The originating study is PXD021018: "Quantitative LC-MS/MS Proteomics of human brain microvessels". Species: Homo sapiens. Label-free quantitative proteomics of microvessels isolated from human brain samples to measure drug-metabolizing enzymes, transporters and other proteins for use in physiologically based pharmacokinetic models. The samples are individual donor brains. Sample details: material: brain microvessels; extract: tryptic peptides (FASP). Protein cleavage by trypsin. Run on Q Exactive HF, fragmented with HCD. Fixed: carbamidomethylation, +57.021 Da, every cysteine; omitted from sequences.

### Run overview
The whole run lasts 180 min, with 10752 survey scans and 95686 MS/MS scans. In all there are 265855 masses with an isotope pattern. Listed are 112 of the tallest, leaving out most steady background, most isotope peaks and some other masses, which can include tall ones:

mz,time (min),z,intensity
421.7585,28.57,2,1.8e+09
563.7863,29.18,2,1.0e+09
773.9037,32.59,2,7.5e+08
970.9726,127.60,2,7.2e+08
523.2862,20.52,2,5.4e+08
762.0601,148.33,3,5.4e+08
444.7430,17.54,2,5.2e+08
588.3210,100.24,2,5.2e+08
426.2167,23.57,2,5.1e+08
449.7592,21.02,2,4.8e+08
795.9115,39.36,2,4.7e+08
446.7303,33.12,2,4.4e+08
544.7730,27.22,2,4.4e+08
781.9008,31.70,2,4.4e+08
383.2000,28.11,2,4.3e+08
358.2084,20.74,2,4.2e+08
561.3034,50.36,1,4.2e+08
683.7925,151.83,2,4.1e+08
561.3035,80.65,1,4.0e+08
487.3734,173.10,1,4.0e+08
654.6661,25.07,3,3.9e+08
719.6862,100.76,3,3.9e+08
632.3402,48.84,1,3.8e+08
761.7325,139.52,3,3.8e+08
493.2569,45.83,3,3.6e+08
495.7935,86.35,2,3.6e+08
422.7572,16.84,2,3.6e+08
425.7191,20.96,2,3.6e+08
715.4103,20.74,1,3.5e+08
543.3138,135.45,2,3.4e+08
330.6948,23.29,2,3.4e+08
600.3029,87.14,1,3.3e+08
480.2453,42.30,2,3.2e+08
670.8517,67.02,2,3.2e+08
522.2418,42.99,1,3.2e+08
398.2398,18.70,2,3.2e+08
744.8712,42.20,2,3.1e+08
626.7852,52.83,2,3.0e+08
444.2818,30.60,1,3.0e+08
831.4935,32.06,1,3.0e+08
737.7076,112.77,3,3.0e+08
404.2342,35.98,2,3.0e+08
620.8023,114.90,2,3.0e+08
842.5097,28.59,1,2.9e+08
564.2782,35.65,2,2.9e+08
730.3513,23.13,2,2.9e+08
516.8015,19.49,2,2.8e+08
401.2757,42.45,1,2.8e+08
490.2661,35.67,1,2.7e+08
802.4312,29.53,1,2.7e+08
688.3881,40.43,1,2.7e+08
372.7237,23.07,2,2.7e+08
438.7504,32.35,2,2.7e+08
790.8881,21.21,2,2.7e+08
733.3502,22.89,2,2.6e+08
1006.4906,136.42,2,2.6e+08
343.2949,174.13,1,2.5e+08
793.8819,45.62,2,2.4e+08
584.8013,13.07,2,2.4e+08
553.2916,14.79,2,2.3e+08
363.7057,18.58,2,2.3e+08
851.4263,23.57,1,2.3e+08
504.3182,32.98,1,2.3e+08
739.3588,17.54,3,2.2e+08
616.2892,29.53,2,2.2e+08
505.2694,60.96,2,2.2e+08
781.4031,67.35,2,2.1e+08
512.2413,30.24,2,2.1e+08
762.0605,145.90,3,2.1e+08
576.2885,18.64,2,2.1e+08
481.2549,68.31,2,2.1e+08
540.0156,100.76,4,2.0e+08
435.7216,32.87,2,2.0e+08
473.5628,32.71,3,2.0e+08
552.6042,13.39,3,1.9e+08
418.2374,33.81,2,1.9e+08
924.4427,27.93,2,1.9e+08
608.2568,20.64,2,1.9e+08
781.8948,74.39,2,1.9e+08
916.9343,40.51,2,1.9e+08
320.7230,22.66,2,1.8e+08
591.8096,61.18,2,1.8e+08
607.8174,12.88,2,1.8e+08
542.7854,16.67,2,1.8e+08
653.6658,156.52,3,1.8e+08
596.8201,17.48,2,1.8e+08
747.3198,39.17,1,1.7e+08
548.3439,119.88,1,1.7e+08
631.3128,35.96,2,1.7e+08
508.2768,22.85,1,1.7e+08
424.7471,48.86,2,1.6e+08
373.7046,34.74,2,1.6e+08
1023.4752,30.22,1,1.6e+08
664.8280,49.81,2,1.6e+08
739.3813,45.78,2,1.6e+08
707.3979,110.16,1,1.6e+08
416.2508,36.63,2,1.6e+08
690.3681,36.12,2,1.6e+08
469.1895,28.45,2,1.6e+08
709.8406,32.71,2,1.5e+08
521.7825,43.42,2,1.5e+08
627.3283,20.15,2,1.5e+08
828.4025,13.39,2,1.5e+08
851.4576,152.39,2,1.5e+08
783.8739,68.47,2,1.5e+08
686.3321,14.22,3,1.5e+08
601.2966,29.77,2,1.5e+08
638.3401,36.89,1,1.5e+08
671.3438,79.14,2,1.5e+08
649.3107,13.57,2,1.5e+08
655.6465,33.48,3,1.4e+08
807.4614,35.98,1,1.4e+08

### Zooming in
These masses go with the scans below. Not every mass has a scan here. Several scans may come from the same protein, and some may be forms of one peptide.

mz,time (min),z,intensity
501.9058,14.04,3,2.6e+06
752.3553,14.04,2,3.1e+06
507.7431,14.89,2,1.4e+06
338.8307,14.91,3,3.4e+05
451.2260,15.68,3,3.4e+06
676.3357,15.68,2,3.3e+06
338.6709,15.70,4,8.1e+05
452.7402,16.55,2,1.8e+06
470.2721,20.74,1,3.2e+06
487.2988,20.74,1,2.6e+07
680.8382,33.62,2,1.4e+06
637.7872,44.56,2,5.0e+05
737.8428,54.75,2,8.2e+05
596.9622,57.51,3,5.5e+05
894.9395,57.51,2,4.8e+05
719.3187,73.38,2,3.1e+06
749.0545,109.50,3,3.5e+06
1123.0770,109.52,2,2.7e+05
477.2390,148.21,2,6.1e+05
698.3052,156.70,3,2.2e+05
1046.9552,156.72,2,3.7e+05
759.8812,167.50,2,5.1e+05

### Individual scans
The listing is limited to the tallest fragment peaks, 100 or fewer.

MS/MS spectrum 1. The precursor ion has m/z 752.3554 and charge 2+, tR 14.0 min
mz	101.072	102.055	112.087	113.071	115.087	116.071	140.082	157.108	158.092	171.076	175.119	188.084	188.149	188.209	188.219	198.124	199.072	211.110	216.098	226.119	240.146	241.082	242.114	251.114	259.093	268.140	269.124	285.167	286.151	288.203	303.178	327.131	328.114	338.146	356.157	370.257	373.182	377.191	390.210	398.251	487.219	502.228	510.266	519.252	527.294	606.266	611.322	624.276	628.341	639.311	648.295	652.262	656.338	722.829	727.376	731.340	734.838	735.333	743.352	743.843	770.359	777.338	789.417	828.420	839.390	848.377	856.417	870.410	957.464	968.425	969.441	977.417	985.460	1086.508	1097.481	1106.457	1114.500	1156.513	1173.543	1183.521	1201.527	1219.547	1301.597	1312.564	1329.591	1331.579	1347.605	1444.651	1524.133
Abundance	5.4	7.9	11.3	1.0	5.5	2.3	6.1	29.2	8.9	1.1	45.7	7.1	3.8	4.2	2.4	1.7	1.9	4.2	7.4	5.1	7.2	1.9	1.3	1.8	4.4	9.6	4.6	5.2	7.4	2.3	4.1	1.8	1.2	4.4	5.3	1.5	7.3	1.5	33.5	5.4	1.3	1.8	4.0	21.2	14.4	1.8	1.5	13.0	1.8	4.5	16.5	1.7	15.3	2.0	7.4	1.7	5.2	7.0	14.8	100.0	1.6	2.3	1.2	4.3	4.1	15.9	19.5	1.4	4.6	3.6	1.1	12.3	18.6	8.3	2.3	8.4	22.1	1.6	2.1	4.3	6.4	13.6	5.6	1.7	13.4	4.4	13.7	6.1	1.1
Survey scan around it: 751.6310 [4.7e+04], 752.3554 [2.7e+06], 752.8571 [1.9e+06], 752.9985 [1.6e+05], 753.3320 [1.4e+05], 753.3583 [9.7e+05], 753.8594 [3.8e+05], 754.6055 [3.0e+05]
Identified fragments:
175.119	y1
303.178	y2
390.210	y3
519.252	y4
648.295	y5
777.338	y6
848.377	y7
977.417	y8
1106.457	y9
1219.547	y10
1347.605	y11
285.167	b2
398.251	b3
527.294	b4
656.338	b5
727.376	b6
856.417	b7
985.460	b8
1114.500	b9
1201.527	b10
1329.591	b11
157.108	y1-H2O
158.092	y1-NH3
286.151	y2-NH3
373.182	y3-NH3
502.228	y4-NH3
268.140	b2-NH3
510.266	b4-NH3
639.311	b5-NH3
839.390	b7-NH3
968.425	b8-NH3
1097.481	b9-NH3
1183.521	b10-H2O
1312.564	b11-NH3
370.257	a3
628.341	a5
828.420	a7
957.464	a8
1086.508	a9
1173.543	a10
1301.597	a11
743.352	parent-H2O²⁺
743.843	parent-NH3²⁺
216.098	int SQ
241.082	int EE-H2O
259.093	int EE
101.072	Imm-Q
102.055	Imm-E
112.087	Imm-R-NH3
Top candidate: RQLEEAEEESQR (99%)

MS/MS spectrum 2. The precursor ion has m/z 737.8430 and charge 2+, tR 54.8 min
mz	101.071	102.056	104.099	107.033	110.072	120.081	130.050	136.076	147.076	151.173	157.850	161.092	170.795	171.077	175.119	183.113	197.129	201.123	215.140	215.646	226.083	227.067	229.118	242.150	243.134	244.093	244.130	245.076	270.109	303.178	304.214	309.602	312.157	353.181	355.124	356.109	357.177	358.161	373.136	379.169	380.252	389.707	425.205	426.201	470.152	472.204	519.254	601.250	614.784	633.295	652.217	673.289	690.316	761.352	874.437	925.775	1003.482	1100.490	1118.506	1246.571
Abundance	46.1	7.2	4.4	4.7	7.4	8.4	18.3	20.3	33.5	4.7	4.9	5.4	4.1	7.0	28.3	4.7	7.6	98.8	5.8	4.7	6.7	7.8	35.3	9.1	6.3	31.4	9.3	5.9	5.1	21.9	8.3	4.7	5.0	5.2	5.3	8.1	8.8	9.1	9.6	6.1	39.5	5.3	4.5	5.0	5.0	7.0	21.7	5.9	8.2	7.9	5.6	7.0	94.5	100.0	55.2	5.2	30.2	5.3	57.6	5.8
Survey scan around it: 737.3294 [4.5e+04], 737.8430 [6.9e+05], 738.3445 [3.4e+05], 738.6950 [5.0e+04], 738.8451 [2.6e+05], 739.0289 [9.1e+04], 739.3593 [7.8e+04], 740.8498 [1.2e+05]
Identified fragments:
175.119	y1
303.178	y2
519.254	y4
633.295	y5
690.316	y6
761.352	y7
874.437	y8
1003.482	y9
1118.506	y10
1246.571	y11
229.118	b2
357.177	b3
472.204	b4
601.250	b5
673.289	y6-NH3
1100.490	y10-H2O
614.784	y11-H2O²⁺
201.123	a2
215.140	int EL-CO
227.067	int DE-H2O
242.150	int LQ
243.134	int EL
244.093	int QD
245.076	int DE
355.124	int QDE-H2O
358.161	int DEL
373.136	int QDE
101.071	Imm-Q
102.056	Imm-E
Top candidate: DLQDELAGNSEQR (99%)

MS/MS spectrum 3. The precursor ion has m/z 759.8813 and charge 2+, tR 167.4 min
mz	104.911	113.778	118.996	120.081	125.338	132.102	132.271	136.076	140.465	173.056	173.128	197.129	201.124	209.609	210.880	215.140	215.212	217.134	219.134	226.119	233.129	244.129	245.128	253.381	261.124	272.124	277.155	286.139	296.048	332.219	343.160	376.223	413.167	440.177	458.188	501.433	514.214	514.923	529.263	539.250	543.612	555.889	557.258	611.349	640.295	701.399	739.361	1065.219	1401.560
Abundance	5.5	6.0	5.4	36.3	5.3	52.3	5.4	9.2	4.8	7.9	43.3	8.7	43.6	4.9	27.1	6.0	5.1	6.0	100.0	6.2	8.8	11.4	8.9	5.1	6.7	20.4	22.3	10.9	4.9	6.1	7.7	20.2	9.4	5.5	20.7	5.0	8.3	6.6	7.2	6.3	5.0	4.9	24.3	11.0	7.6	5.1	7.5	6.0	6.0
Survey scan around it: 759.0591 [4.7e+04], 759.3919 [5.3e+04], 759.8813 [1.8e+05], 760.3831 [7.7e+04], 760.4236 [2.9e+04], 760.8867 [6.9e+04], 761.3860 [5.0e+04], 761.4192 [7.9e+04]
Identified fragments:
132.102	y1
219.134	y2
332.219	y3
173.056	b2
272.124	b3
343.160	b4
458.188	b5
557.258	b6
201.124	y2-H2O
440.177	b5-H2O
539.250	b6-H2O
739.361	b8-H2O
244.129	a3
529.263	a6
286.139	int VAD
Top candidate: DGVADVSIEDSVISL (99%)

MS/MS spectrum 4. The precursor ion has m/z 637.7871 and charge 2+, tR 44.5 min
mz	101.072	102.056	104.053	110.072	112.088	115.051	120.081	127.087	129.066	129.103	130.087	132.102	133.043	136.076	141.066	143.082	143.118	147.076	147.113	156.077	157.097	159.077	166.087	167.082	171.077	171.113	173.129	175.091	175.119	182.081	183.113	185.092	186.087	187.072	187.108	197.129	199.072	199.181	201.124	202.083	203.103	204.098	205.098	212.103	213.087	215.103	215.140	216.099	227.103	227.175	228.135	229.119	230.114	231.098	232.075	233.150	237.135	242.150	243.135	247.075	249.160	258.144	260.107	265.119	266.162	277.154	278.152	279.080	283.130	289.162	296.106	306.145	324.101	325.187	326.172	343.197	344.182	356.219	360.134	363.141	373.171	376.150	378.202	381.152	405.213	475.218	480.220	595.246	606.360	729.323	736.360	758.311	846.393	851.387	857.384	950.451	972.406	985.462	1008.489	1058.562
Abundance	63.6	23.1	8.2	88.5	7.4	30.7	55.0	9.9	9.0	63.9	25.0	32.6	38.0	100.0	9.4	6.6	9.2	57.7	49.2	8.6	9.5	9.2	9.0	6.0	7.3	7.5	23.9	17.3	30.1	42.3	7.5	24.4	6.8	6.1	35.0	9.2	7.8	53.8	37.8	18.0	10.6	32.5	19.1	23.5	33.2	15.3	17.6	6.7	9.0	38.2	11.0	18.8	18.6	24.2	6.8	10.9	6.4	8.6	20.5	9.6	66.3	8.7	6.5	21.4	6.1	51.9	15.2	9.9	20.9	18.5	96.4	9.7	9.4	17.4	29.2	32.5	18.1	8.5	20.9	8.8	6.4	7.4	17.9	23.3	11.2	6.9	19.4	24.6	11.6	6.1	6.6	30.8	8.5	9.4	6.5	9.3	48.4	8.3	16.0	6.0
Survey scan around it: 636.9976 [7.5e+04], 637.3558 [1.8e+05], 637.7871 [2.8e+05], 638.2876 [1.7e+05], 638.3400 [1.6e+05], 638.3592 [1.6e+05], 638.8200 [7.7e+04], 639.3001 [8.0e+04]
Identified fragments:
147.076	y2
204.098	y3
381.152	b3
480.220	b4
595.246	b5
758.311	b6
857.384	b7
972.406	b8
129.066	y2-H2O
186.087	y3-H2O
363.141	b3-H2O
216.099	a2
102.056	Imm-E
110.072	Imm-H
136.076	Imm-Y
Top candidate: NEHVDYVDVGGA (95%)

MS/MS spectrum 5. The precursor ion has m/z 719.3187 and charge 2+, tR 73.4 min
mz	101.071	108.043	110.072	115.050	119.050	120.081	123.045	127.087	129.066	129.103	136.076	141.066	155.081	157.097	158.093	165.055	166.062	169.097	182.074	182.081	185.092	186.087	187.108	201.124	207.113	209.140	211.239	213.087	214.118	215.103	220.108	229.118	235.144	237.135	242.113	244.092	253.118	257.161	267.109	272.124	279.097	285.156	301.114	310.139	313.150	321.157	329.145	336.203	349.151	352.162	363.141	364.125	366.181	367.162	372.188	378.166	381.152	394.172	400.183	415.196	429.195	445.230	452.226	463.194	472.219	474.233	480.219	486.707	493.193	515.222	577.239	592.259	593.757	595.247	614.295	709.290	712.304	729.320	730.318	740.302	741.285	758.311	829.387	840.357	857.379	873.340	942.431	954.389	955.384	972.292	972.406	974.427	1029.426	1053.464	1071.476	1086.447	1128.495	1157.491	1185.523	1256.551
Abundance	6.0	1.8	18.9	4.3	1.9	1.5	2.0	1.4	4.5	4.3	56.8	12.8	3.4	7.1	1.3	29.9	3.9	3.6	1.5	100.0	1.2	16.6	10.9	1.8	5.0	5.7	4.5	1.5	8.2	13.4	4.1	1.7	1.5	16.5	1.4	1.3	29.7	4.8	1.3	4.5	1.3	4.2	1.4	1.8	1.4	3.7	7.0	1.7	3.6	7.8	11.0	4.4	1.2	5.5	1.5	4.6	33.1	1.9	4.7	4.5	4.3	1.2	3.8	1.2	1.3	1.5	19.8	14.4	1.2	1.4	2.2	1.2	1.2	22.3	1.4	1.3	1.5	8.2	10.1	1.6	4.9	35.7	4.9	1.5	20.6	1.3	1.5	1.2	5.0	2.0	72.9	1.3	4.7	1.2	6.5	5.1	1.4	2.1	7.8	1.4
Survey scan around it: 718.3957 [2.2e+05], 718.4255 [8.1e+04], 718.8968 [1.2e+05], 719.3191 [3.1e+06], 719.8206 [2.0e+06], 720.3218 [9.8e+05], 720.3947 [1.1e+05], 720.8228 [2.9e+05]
Against scan 4, this peptide measures about 163.06 Da heavier. The peaks in common include that scan's b3, b4, b5, b6, b7 and b8. Moved by the same mass: that scan's y2 to 310.139 (y3 here), y3 to 367.162 (y4 here).
Identified fragments:
182.081	y1
253.118	y2
310.139	y3
367.162	y4
244.092	b2
381.152	b3
480.219	b4
595.247	b5
758.311	b6
857.379	b7
429.195	b7²⁺
972.406	b8
486.707	b8²⁺
1071.476	b9
1128.495	b10
1185.523	b11
1256.551	b12
349.151	y4-H2O
363.141	b3-H2O
364.125	b3-NH3
463.194	b4-NH3
577.239	b5-H2O
740.302	b6-H2O
741.285	b6-NH3
840.357	b7-NH3
954.389	b8-H2O
955.384	b8-NH3
1053.464	b9-H2O
452.226	a4
730.318	a6
829.387	a7
101.071	int GA-CO
115.050	int GG
129.066	int GA
129.103	int VG-CO
157.097	int VG
186.087	int GGA
187.108	int VD-CO
209.140	int HV-CO
214.118	int VGG
215.103	int VD
237.135	int HV
267.109	int EH
272.124	int DVG
279.097	int DY
285.156	int VGGA
329.145	int DVGG
352.162	int HVD
378.166	int VDY
493.193	int DYVD
515.222	int HVDY
110.072	Imm-H
136.076	Imm-Y
Top candidate: NEHVDYVDVGGAY (99%)

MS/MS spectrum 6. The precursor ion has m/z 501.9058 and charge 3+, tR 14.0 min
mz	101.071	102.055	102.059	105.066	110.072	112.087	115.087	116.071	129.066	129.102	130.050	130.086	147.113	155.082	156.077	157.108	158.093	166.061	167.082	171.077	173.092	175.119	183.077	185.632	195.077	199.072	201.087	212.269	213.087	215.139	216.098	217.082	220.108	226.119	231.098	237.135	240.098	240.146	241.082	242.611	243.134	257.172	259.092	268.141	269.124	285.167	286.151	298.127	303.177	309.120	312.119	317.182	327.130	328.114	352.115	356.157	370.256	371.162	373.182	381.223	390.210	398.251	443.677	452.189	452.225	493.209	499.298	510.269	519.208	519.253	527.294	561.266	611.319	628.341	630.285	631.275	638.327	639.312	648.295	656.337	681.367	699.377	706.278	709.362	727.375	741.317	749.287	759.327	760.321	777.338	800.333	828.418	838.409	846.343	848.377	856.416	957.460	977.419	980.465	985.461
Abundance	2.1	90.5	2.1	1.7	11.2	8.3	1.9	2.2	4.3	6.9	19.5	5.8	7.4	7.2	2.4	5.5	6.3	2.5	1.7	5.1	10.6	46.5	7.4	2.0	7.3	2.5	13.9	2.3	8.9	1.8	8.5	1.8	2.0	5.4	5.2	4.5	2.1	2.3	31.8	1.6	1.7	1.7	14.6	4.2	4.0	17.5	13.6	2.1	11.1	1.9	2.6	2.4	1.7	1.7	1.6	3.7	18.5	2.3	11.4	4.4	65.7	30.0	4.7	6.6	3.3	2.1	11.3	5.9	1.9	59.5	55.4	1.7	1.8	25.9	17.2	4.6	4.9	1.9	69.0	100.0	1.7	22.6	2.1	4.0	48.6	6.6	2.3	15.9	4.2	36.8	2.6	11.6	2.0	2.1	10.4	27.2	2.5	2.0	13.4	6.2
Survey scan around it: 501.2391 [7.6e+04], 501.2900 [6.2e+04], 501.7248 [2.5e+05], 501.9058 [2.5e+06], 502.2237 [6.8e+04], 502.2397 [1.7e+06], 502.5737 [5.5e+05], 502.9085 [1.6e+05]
The same neutral mass as scan 1, at another charge and at about the same time. Shared peaks include that scan's y1, y2, y3, y4, y5, y6, y7 and y8.
Identified fragments:
175.119	y1
303.177	y2
390.210	y3
519.253	y4
648.295	y5
777.338	y6
848.377	y7
977.419	y8
285.167	b2
398.251	b3
527.294	b4
656.337	b5
727.375	b6
856.416	b7
985.461	b8
157.108	y1-H2O
158.093	y1-NH3
286.151	y2-NH3
373.182	y3-NH3
630.285	y5-H2O
631.275	y5-NH3
759.327	y6-H2O
268.141	b2-NH3
381.223	b3-NH3
510.269	b4-NH3
638.327	b5-H2O
639.312	b5-NH3
709.362	b6-H2O
838.409	b7-H2O
257.172	a2
370.256	a3
499.298	a4
628.341	a5
699.377	a6
828.418	a7
957.460	a8
173.092	int EA-CO
183.077	int EA-H2O
199.072	int ES-H2O
201.087	int EA
215.139	int LE-CO
216.098	int SQ
217.082	int ES
231.098	int EE-CO
241.082	int EE-H2O
243.134	int LE
259.092	int EE
101.071	Imm-Q
102.055	Imm-E
112.087	Imm-R-NH3
Top candidate: RQLEEAEEESQR (99%)

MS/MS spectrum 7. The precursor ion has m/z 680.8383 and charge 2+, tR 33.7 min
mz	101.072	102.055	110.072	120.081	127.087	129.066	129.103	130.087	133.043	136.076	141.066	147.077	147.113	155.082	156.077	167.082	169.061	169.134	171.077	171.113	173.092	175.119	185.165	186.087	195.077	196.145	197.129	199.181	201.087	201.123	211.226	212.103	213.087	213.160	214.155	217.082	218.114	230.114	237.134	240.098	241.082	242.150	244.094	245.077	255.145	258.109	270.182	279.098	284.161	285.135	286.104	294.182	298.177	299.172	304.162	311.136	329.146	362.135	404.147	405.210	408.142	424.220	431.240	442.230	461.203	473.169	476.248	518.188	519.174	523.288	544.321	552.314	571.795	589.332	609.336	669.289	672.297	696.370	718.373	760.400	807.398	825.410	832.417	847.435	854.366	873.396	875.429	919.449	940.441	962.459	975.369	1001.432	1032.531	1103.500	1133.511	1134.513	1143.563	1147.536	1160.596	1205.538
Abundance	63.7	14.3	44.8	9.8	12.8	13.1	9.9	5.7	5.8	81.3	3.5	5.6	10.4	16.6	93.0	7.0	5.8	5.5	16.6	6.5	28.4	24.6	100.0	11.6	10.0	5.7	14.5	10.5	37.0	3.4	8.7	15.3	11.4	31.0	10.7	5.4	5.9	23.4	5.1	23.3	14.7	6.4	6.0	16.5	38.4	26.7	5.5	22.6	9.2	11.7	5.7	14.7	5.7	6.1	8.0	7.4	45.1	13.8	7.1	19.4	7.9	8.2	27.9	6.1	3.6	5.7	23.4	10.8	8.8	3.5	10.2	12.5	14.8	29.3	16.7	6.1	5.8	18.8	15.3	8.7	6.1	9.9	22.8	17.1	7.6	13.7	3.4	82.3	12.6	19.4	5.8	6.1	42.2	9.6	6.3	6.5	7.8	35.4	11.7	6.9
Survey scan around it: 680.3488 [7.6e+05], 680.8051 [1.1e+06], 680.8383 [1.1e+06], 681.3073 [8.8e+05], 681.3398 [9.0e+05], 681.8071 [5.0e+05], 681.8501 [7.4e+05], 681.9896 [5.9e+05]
Identified fragments:
175.119	y1
304.162	y2
405.210	y3
476.248	y4
589.332	y5
718.373	y6
832.417	y7
919.449	y8
1032.531	y9
1160.596	y10
201.087	b2
329.146	b3
442.230	b4
1143.563	y10-NH3
571.795	y10-H2O²⁺
311.136	b3-H2O
424.220	b4-H2O
173.092	a2
101.072	Imm-Q
102.055	Imm-E
Top candidate: AEQLSNELATER (99%)

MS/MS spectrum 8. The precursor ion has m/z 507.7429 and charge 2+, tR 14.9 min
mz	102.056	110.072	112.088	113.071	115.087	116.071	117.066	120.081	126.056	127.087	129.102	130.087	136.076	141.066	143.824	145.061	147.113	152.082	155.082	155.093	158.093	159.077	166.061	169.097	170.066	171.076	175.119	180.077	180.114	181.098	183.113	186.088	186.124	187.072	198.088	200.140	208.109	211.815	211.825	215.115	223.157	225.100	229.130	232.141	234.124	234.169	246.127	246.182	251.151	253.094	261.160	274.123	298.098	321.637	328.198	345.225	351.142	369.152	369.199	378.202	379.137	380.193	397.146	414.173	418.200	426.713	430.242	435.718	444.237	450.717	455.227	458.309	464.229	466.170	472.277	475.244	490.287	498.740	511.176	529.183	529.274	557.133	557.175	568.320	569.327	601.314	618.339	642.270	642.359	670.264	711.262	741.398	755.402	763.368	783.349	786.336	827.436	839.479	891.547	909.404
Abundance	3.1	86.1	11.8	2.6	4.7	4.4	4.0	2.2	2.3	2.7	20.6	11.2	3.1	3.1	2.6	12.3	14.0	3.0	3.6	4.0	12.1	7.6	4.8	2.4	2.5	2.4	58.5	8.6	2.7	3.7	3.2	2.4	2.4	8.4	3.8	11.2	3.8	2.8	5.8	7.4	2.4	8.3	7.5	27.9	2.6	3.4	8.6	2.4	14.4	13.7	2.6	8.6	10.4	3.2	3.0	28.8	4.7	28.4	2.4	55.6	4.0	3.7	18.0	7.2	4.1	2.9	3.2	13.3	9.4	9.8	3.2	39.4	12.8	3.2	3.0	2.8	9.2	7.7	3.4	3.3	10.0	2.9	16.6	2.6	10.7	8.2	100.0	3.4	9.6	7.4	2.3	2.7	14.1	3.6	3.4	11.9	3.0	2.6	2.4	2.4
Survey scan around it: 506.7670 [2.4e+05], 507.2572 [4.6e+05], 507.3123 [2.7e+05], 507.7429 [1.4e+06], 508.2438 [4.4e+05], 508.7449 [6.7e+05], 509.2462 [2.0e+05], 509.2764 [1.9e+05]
Identified fragments:
175.119	y1
232.141	y2
345.225	y3
458.309	y4
618.339	y5
755.402	y6
378.202	y6²⁺
435.718	y7²⁺
464.229	y8²⁺
145.061	b2
397.146	b4
557.175	b5
670.264	b6
783.349	b7
158.093	y1-NH3
215.115	y2-NH3
328.198	y3-NH3
601.314	y5-NH3
426.713	y7-H2O²⁺
455.227	y8-H2O²⁺
379.137	b4-H2O
117.066	a2
369.152	a4
529.183	a5
642.270	a6
498.740	parent-H2O²⁺
225.100	int DH-CO
246.127	int CI-CO
253.094	int DH
274.123	int CI
298.098	int HC
110.072	Imm-H
112.088	Imm-R-NH3
Top candidate: SGDHCIIGR (99%)

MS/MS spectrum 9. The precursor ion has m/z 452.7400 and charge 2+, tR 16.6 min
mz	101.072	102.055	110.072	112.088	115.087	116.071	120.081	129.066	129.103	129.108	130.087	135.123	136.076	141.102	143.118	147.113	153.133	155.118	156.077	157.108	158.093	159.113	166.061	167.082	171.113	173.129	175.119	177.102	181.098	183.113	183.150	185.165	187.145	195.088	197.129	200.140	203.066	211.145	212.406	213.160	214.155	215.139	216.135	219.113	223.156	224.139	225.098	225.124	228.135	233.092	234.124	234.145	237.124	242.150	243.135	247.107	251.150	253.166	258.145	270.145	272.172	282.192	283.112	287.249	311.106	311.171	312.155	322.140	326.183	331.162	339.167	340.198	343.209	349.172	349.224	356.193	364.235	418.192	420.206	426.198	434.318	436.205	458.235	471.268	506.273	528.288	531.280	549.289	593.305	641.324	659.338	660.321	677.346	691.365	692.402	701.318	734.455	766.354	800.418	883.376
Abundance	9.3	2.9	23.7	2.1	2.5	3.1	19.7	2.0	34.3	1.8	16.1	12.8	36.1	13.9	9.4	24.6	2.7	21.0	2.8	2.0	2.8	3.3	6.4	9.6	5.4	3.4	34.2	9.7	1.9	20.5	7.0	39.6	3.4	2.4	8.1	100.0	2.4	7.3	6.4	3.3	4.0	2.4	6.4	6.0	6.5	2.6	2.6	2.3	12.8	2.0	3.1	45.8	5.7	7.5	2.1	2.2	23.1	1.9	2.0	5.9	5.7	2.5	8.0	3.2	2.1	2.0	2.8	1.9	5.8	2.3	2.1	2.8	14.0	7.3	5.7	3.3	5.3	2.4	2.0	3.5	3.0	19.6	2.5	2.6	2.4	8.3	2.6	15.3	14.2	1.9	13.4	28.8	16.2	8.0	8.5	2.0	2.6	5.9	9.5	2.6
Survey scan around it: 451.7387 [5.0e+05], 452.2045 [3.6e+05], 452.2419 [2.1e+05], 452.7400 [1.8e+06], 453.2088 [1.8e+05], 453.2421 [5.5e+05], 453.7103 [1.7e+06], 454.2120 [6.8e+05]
Identified fragments:
147.113	y1
234.145	y2
349.172	y3
436.205	y4
549.289	y5
677.346	y6
228.135	b2
356.193	b3
129.103	y1-H2O
130.087	y1-NH3
216.135	y2-H2O
331.162	y3-H2O
418.192	y4-H2O
531.280	y5-H2O
659.338	y6-H2O
660.321	y6-NH3
339.167	b3-NH3
200.140	a2
101.072	Imm-Q
Top candidate: NIQLSDSK (99%)

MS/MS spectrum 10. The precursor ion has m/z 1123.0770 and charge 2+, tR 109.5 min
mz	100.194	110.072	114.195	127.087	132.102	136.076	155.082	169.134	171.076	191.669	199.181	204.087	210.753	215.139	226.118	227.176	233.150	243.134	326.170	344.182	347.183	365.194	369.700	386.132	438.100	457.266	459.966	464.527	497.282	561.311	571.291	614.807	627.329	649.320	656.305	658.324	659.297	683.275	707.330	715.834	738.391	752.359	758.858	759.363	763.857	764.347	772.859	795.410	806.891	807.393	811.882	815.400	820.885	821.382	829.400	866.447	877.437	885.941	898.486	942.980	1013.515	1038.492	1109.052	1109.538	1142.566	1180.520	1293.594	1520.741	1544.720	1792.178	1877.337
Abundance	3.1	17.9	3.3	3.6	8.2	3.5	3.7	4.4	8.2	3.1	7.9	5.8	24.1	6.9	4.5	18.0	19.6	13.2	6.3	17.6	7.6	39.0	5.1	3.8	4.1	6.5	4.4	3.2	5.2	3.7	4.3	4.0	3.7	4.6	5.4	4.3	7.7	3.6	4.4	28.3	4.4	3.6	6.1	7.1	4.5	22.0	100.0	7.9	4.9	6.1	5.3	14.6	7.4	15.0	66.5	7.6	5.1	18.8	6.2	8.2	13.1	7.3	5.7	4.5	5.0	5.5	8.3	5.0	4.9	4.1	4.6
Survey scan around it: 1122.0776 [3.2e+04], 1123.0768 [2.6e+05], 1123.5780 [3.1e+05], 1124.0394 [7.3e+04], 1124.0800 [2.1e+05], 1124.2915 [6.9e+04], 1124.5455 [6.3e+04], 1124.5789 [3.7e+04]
Identified fragments:
132.102	y1
233.150	y2
365.194	b3
561.311	b5
898.486	b8
1013.515	b9
571.291	b10²⁺
614.807	b11²⁺
658.324	b12²⁺
715.834	b13²⁺
1544.720	b14
772.859	b14²⁺
829.400	b15²⁺
885.941	b16²⁺
215.139	y2-H2O
344.182	y3-H2O
457.266	y4-H2O
347.183	b3-H2O
649.320	b12-H2O²⁺
707.330	b13-NH3²⁺
763.857	b14-H2O²⁺
764.347	b14-NH3²⁺
820.885	b15-NH3²⁺
877.437	b16-NH3²⁺
199.181	int II-CO
227.176	int II
243.134	int IE
110.072	Imm-H
Top candidate: LNHPVTHVDQSSDNIIIETL (99%)

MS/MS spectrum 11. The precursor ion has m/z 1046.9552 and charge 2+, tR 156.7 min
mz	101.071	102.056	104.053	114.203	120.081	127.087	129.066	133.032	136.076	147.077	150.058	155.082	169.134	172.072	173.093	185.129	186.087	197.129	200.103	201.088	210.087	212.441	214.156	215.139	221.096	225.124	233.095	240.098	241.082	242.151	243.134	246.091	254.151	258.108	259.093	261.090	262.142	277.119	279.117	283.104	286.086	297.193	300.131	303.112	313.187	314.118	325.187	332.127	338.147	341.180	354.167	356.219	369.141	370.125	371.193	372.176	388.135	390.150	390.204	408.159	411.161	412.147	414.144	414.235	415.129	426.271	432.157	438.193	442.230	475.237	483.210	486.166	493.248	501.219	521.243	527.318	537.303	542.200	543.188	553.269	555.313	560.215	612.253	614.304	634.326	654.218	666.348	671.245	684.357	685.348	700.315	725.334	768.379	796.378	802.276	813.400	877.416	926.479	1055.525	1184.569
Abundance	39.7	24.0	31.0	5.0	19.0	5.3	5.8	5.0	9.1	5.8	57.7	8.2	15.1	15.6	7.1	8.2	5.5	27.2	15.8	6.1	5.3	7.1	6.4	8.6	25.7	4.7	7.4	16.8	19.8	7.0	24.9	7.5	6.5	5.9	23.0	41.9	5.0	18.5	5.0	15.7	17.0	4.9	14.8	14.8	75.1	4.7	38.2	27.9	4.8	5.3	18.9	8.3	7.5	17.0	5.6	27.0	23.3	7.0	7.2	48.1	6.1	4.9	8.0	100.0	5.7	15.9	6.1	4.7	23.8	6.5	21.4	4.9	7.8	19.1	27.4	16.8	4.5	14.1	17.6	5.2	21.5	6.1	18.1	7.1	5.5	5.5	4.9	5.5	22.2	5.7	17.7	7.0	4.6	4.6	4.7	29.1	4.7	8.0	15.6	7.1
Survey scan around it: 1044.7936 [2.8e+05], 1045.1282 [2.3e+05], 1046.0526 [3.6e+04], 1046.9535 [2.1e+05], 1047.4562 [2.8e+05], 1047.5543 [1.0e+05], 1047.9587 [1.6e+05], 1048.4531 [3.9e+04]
Identified fragments:
150.058	y1
221.096	y2
185.129	b2
313.187	b3
426.271	b4
555.313	b5
684.357	b6
813.400	b7
926.479	b8
1055.525	b9
1184.569	b10
332.127	y3-H2O
537.303	b5-H2O
666.348	b6-H2O
796.378	b7-NH3
527.318	a5
300.131	int QGN
303.112	int GNM
354.167	int LEE-H2O
370.125	int EEE-H2O
371.193	int QLE
372.176	int LEE
388.135	int EEE
432.157	int GNME
442.230	int AQLE
501.219	int LEEE
101.071	Imm-Q
102.056	Imm-E
104.053	Imm-M
Top candidate: IAQLEEELEEEQGNMEAM (99%)

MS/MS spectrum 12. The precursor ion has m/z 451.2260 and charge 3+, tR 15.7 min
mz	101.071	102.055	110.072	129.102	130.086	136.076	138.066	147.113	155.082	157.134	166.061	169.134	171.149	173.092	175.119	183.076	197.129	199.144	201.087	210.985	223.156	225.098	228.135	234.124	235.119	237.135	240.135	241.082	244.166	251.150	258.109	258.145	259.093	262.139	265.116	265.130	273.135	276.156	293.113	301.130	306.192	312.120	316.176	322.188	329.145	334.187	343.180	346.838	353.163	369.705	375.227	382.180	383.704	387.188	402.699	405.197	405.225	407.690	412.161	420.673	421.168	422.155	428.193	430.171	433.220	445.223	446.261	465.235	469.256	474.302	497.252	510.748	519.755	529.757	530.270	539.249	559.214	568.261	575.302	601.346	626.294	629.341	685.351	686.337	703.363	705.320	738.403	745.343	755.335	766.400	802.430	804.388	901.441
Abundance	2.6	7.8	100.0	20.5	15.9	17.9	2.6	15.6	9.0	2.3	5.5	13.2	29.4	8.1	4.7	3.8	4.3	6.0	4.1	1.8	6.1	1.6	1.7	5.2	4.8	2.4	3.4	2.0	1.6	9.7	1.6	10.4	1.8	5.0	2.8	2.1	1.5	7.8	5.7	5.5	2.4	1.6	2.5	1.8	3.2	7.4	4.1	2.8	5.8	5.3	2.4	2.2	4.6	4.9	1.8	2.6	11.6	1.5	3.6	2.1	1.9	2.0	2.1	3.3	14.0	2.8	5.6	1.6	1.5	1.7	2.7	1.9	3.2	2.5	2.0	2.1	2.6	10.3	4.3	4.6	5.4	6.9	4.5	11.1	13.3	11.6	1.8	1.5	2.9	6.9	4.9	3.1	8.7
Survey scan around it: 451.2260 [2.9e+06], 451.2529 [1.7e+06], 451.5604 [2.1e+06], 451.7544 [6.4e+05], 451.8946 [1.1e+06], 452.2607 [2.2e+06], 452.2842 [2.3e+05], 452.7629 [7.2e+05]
Identified fragments:
147.113	y1
276.156	y2
405.197	y3
568.261	y4
705.320	y5
353.163	y5²⁺
804.388	y6
402.699	y6²⁺
901.441	y7
519.755	y8²⁺
346.838	y8³⁺
201.087	b2
129.102	y1-H2O
130.086	y1-NH3
258.145	y2-H2O
387.188	y3-H2O
510.748	y8-H2O²⁺
183.076	b2-H2O
433.220	b4-H2O
530.270	b5-H2O
629.341	b6-H2O
766.400	b7-H2O
383.704	b7-H2O²⁺
465.235	b8-H2O²⁺
529.757	b9-H2O²⁺
102.055	a1
173.092	a2
445.223	parent-H2O³⁺
169.134	int PV-CO
197.129	int PV
223.156	int LH-CO
235.119	int HP
237.135	int VH
241.082	int EE-H2O
251.150	int LH
259.093	int EE
265.116	int YE-CO
273.135	int HY-CO
293.113	int YE
301.130	int HY
322.188	int ALH
334.187	int HPV
412.161	int HYE-H2O
422.155	int YEE
430.171	int HYE
497.252	int PVHY
559.214	int HYEE
626.294	int PVHYE
755.335	int PVHYEE
110.072	Imm-H
136.076	Imm-Y
Top candidate: EALHPVHYEEK (99%)

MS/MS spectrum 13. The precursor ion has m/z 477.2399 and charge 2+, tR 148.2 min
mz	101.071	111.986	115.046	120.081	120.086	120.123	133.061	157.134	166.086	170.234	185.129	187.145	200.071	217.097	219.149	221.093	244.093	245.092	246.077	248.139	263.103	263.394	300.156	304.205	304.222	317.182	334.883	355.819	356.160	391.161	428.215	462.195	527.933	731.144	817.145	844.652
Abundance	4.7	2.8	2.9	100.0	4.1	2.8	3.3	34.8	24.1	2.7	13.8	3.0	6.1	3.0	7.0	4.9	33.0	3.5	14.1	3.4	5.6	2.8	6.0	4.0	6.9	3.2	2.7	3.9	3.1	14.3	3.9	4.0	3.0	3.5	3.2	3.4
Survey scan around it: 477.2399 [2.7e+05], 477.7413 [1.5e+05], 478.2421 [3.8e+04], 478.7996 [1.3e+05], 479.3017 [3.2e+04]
Identified fragments:
166.086	y1
185.129	b2
300.156	b3
428.215	b4
263.103	y2-NH3
157.134	a2
244.093	int DQ
391.161	int DQF
101.071	Imm-Q
120.081	Imm-F
Top candidate: ALDQFVNF (95%)

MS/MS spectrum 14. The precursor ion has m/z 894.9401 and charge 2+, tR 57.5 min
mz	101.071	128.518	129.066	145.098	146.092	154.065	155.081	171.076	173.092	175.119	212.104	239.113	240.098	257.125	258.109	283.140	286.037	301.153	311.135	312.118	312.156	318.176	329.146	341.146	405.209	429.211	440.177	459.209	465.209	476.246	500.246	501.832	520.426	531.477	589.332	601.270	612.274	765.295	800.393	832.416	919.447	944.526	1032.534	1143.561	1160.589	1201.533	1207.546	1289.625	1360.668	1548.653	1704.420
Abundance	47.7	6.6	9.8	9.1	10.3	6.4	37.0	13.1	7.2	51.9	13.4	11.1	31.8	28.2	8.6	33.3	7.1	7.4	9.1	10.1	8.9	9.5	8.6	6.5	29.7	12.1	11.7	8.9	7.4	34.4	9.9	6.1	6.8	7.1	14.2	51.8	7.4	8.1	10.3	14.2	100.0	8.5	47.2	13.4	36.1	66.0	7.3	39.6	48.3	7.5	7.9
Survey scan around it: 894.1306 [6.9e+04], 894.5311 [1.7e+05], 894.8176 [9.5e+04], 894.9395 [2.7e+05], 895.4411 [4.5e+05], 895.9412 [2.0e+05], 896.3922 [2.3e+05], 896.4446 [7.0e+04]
Compared with scan 7, the neutral mass is about 428.20 Da heavier. Shared peaks include scan 7's y1, y3, y4, y5, y7, y8, y9 and y10.
Identified fragments:
175.119	y1
405.209	y3
476.246	y4
589.332	y5
832.416	y7
919.447	y8
1032.534	y9
1160.589	y10
1289.625	y11
1360.668	y12
173.092	b2
301.153	b3
429.211	b4
500.246	b5
1143.561	y10-NH3
155.081	b2-H2O
283.140	b3-H2O
145.098	a2
240.098	int EQ-H2O
257.125	int QQ
258.109	int EQ
311.135	int QAE-H2O
329.146	int QAE
101.071	Imm-Q
Top candidate: ATQQAEQLSNELATER (99%)

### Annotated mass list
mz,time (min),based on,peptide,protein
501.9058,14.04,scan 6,RQLEEAEEESQR,MYH11
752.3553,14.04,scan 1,RQLEEAEEESQR,MYH11
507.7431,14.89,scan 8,SGDHCIIGR,SOD1
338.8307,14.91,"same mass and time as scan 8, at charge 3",SGDHCIIGR,SOD1
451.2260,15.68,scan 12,EALHPVHYEEK,MAOA
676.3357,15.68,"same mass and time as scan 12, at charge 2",EALHPVHYEEK,MAOA
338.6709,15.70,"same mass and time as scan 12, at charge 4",EALHPVHYEEK,MAOA
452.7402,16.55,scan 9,NIQLSDSK,MYH11
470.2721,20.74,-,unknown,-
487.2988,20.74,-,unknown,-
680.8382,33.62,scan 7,AEQLSNELATER,MYH11
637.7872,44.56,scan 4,NEHVDYVDVGGA,MAOA
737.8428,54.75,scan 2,DLQDELAGNSEQR,SMC3
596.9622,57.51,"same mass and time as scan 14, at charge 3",ATQQAEQLSNELATER,MYH11
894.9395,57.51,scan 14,ATQQAEQLSNELATER,MYH11
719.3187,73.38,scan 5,NEHVDYVDVGGAY,MAOA
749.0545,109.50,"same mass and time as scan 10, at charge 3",LNHPVTHVDQSSDNIIIETL,MAOA
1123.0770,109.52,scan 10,LNHPVTHVDQSSDNIIIETL,MAOA
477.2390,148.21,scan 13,ALDQFVNF,SMC3
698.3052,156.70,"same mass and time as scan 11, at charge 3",IAQLEEELEEEQGNMEAM,MYH11
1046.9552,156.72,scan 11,IAQLEEELEEEQGNMEAM,MYH11
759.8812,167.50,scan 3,DGVADVSIEDSVISL,SOD1

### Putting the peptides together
- Scans 1, 6, 7, 9, 11 and 14: 5 peptides of Myosin-11 (MYH11, P35749). These scans cover residues 1370-1377, 1738-1755, 1762-1777 and 1884-1895 of its 1972 residues.
- Scans 2 and 13: 2 peptides of Structural maintenance of chromosomes protein 3 (SMC3, Q9UQE7). These scans cover residues 311-323 and 986-993 of its 1217 residues.
- Scans 3 and 8: 2 peptides of Superoxide dismutase [Cu-Zn] (SOD1, P00441). These scans cover residues 93-116 of its 154 residues.
- Scans 4, 5, 10 and 12: 4 peptides of Amine oxidase [flavin-containing] A (MAOA, P21397). These scans cover residues 57-69, 240-259 and 385-395 of its 527 residues.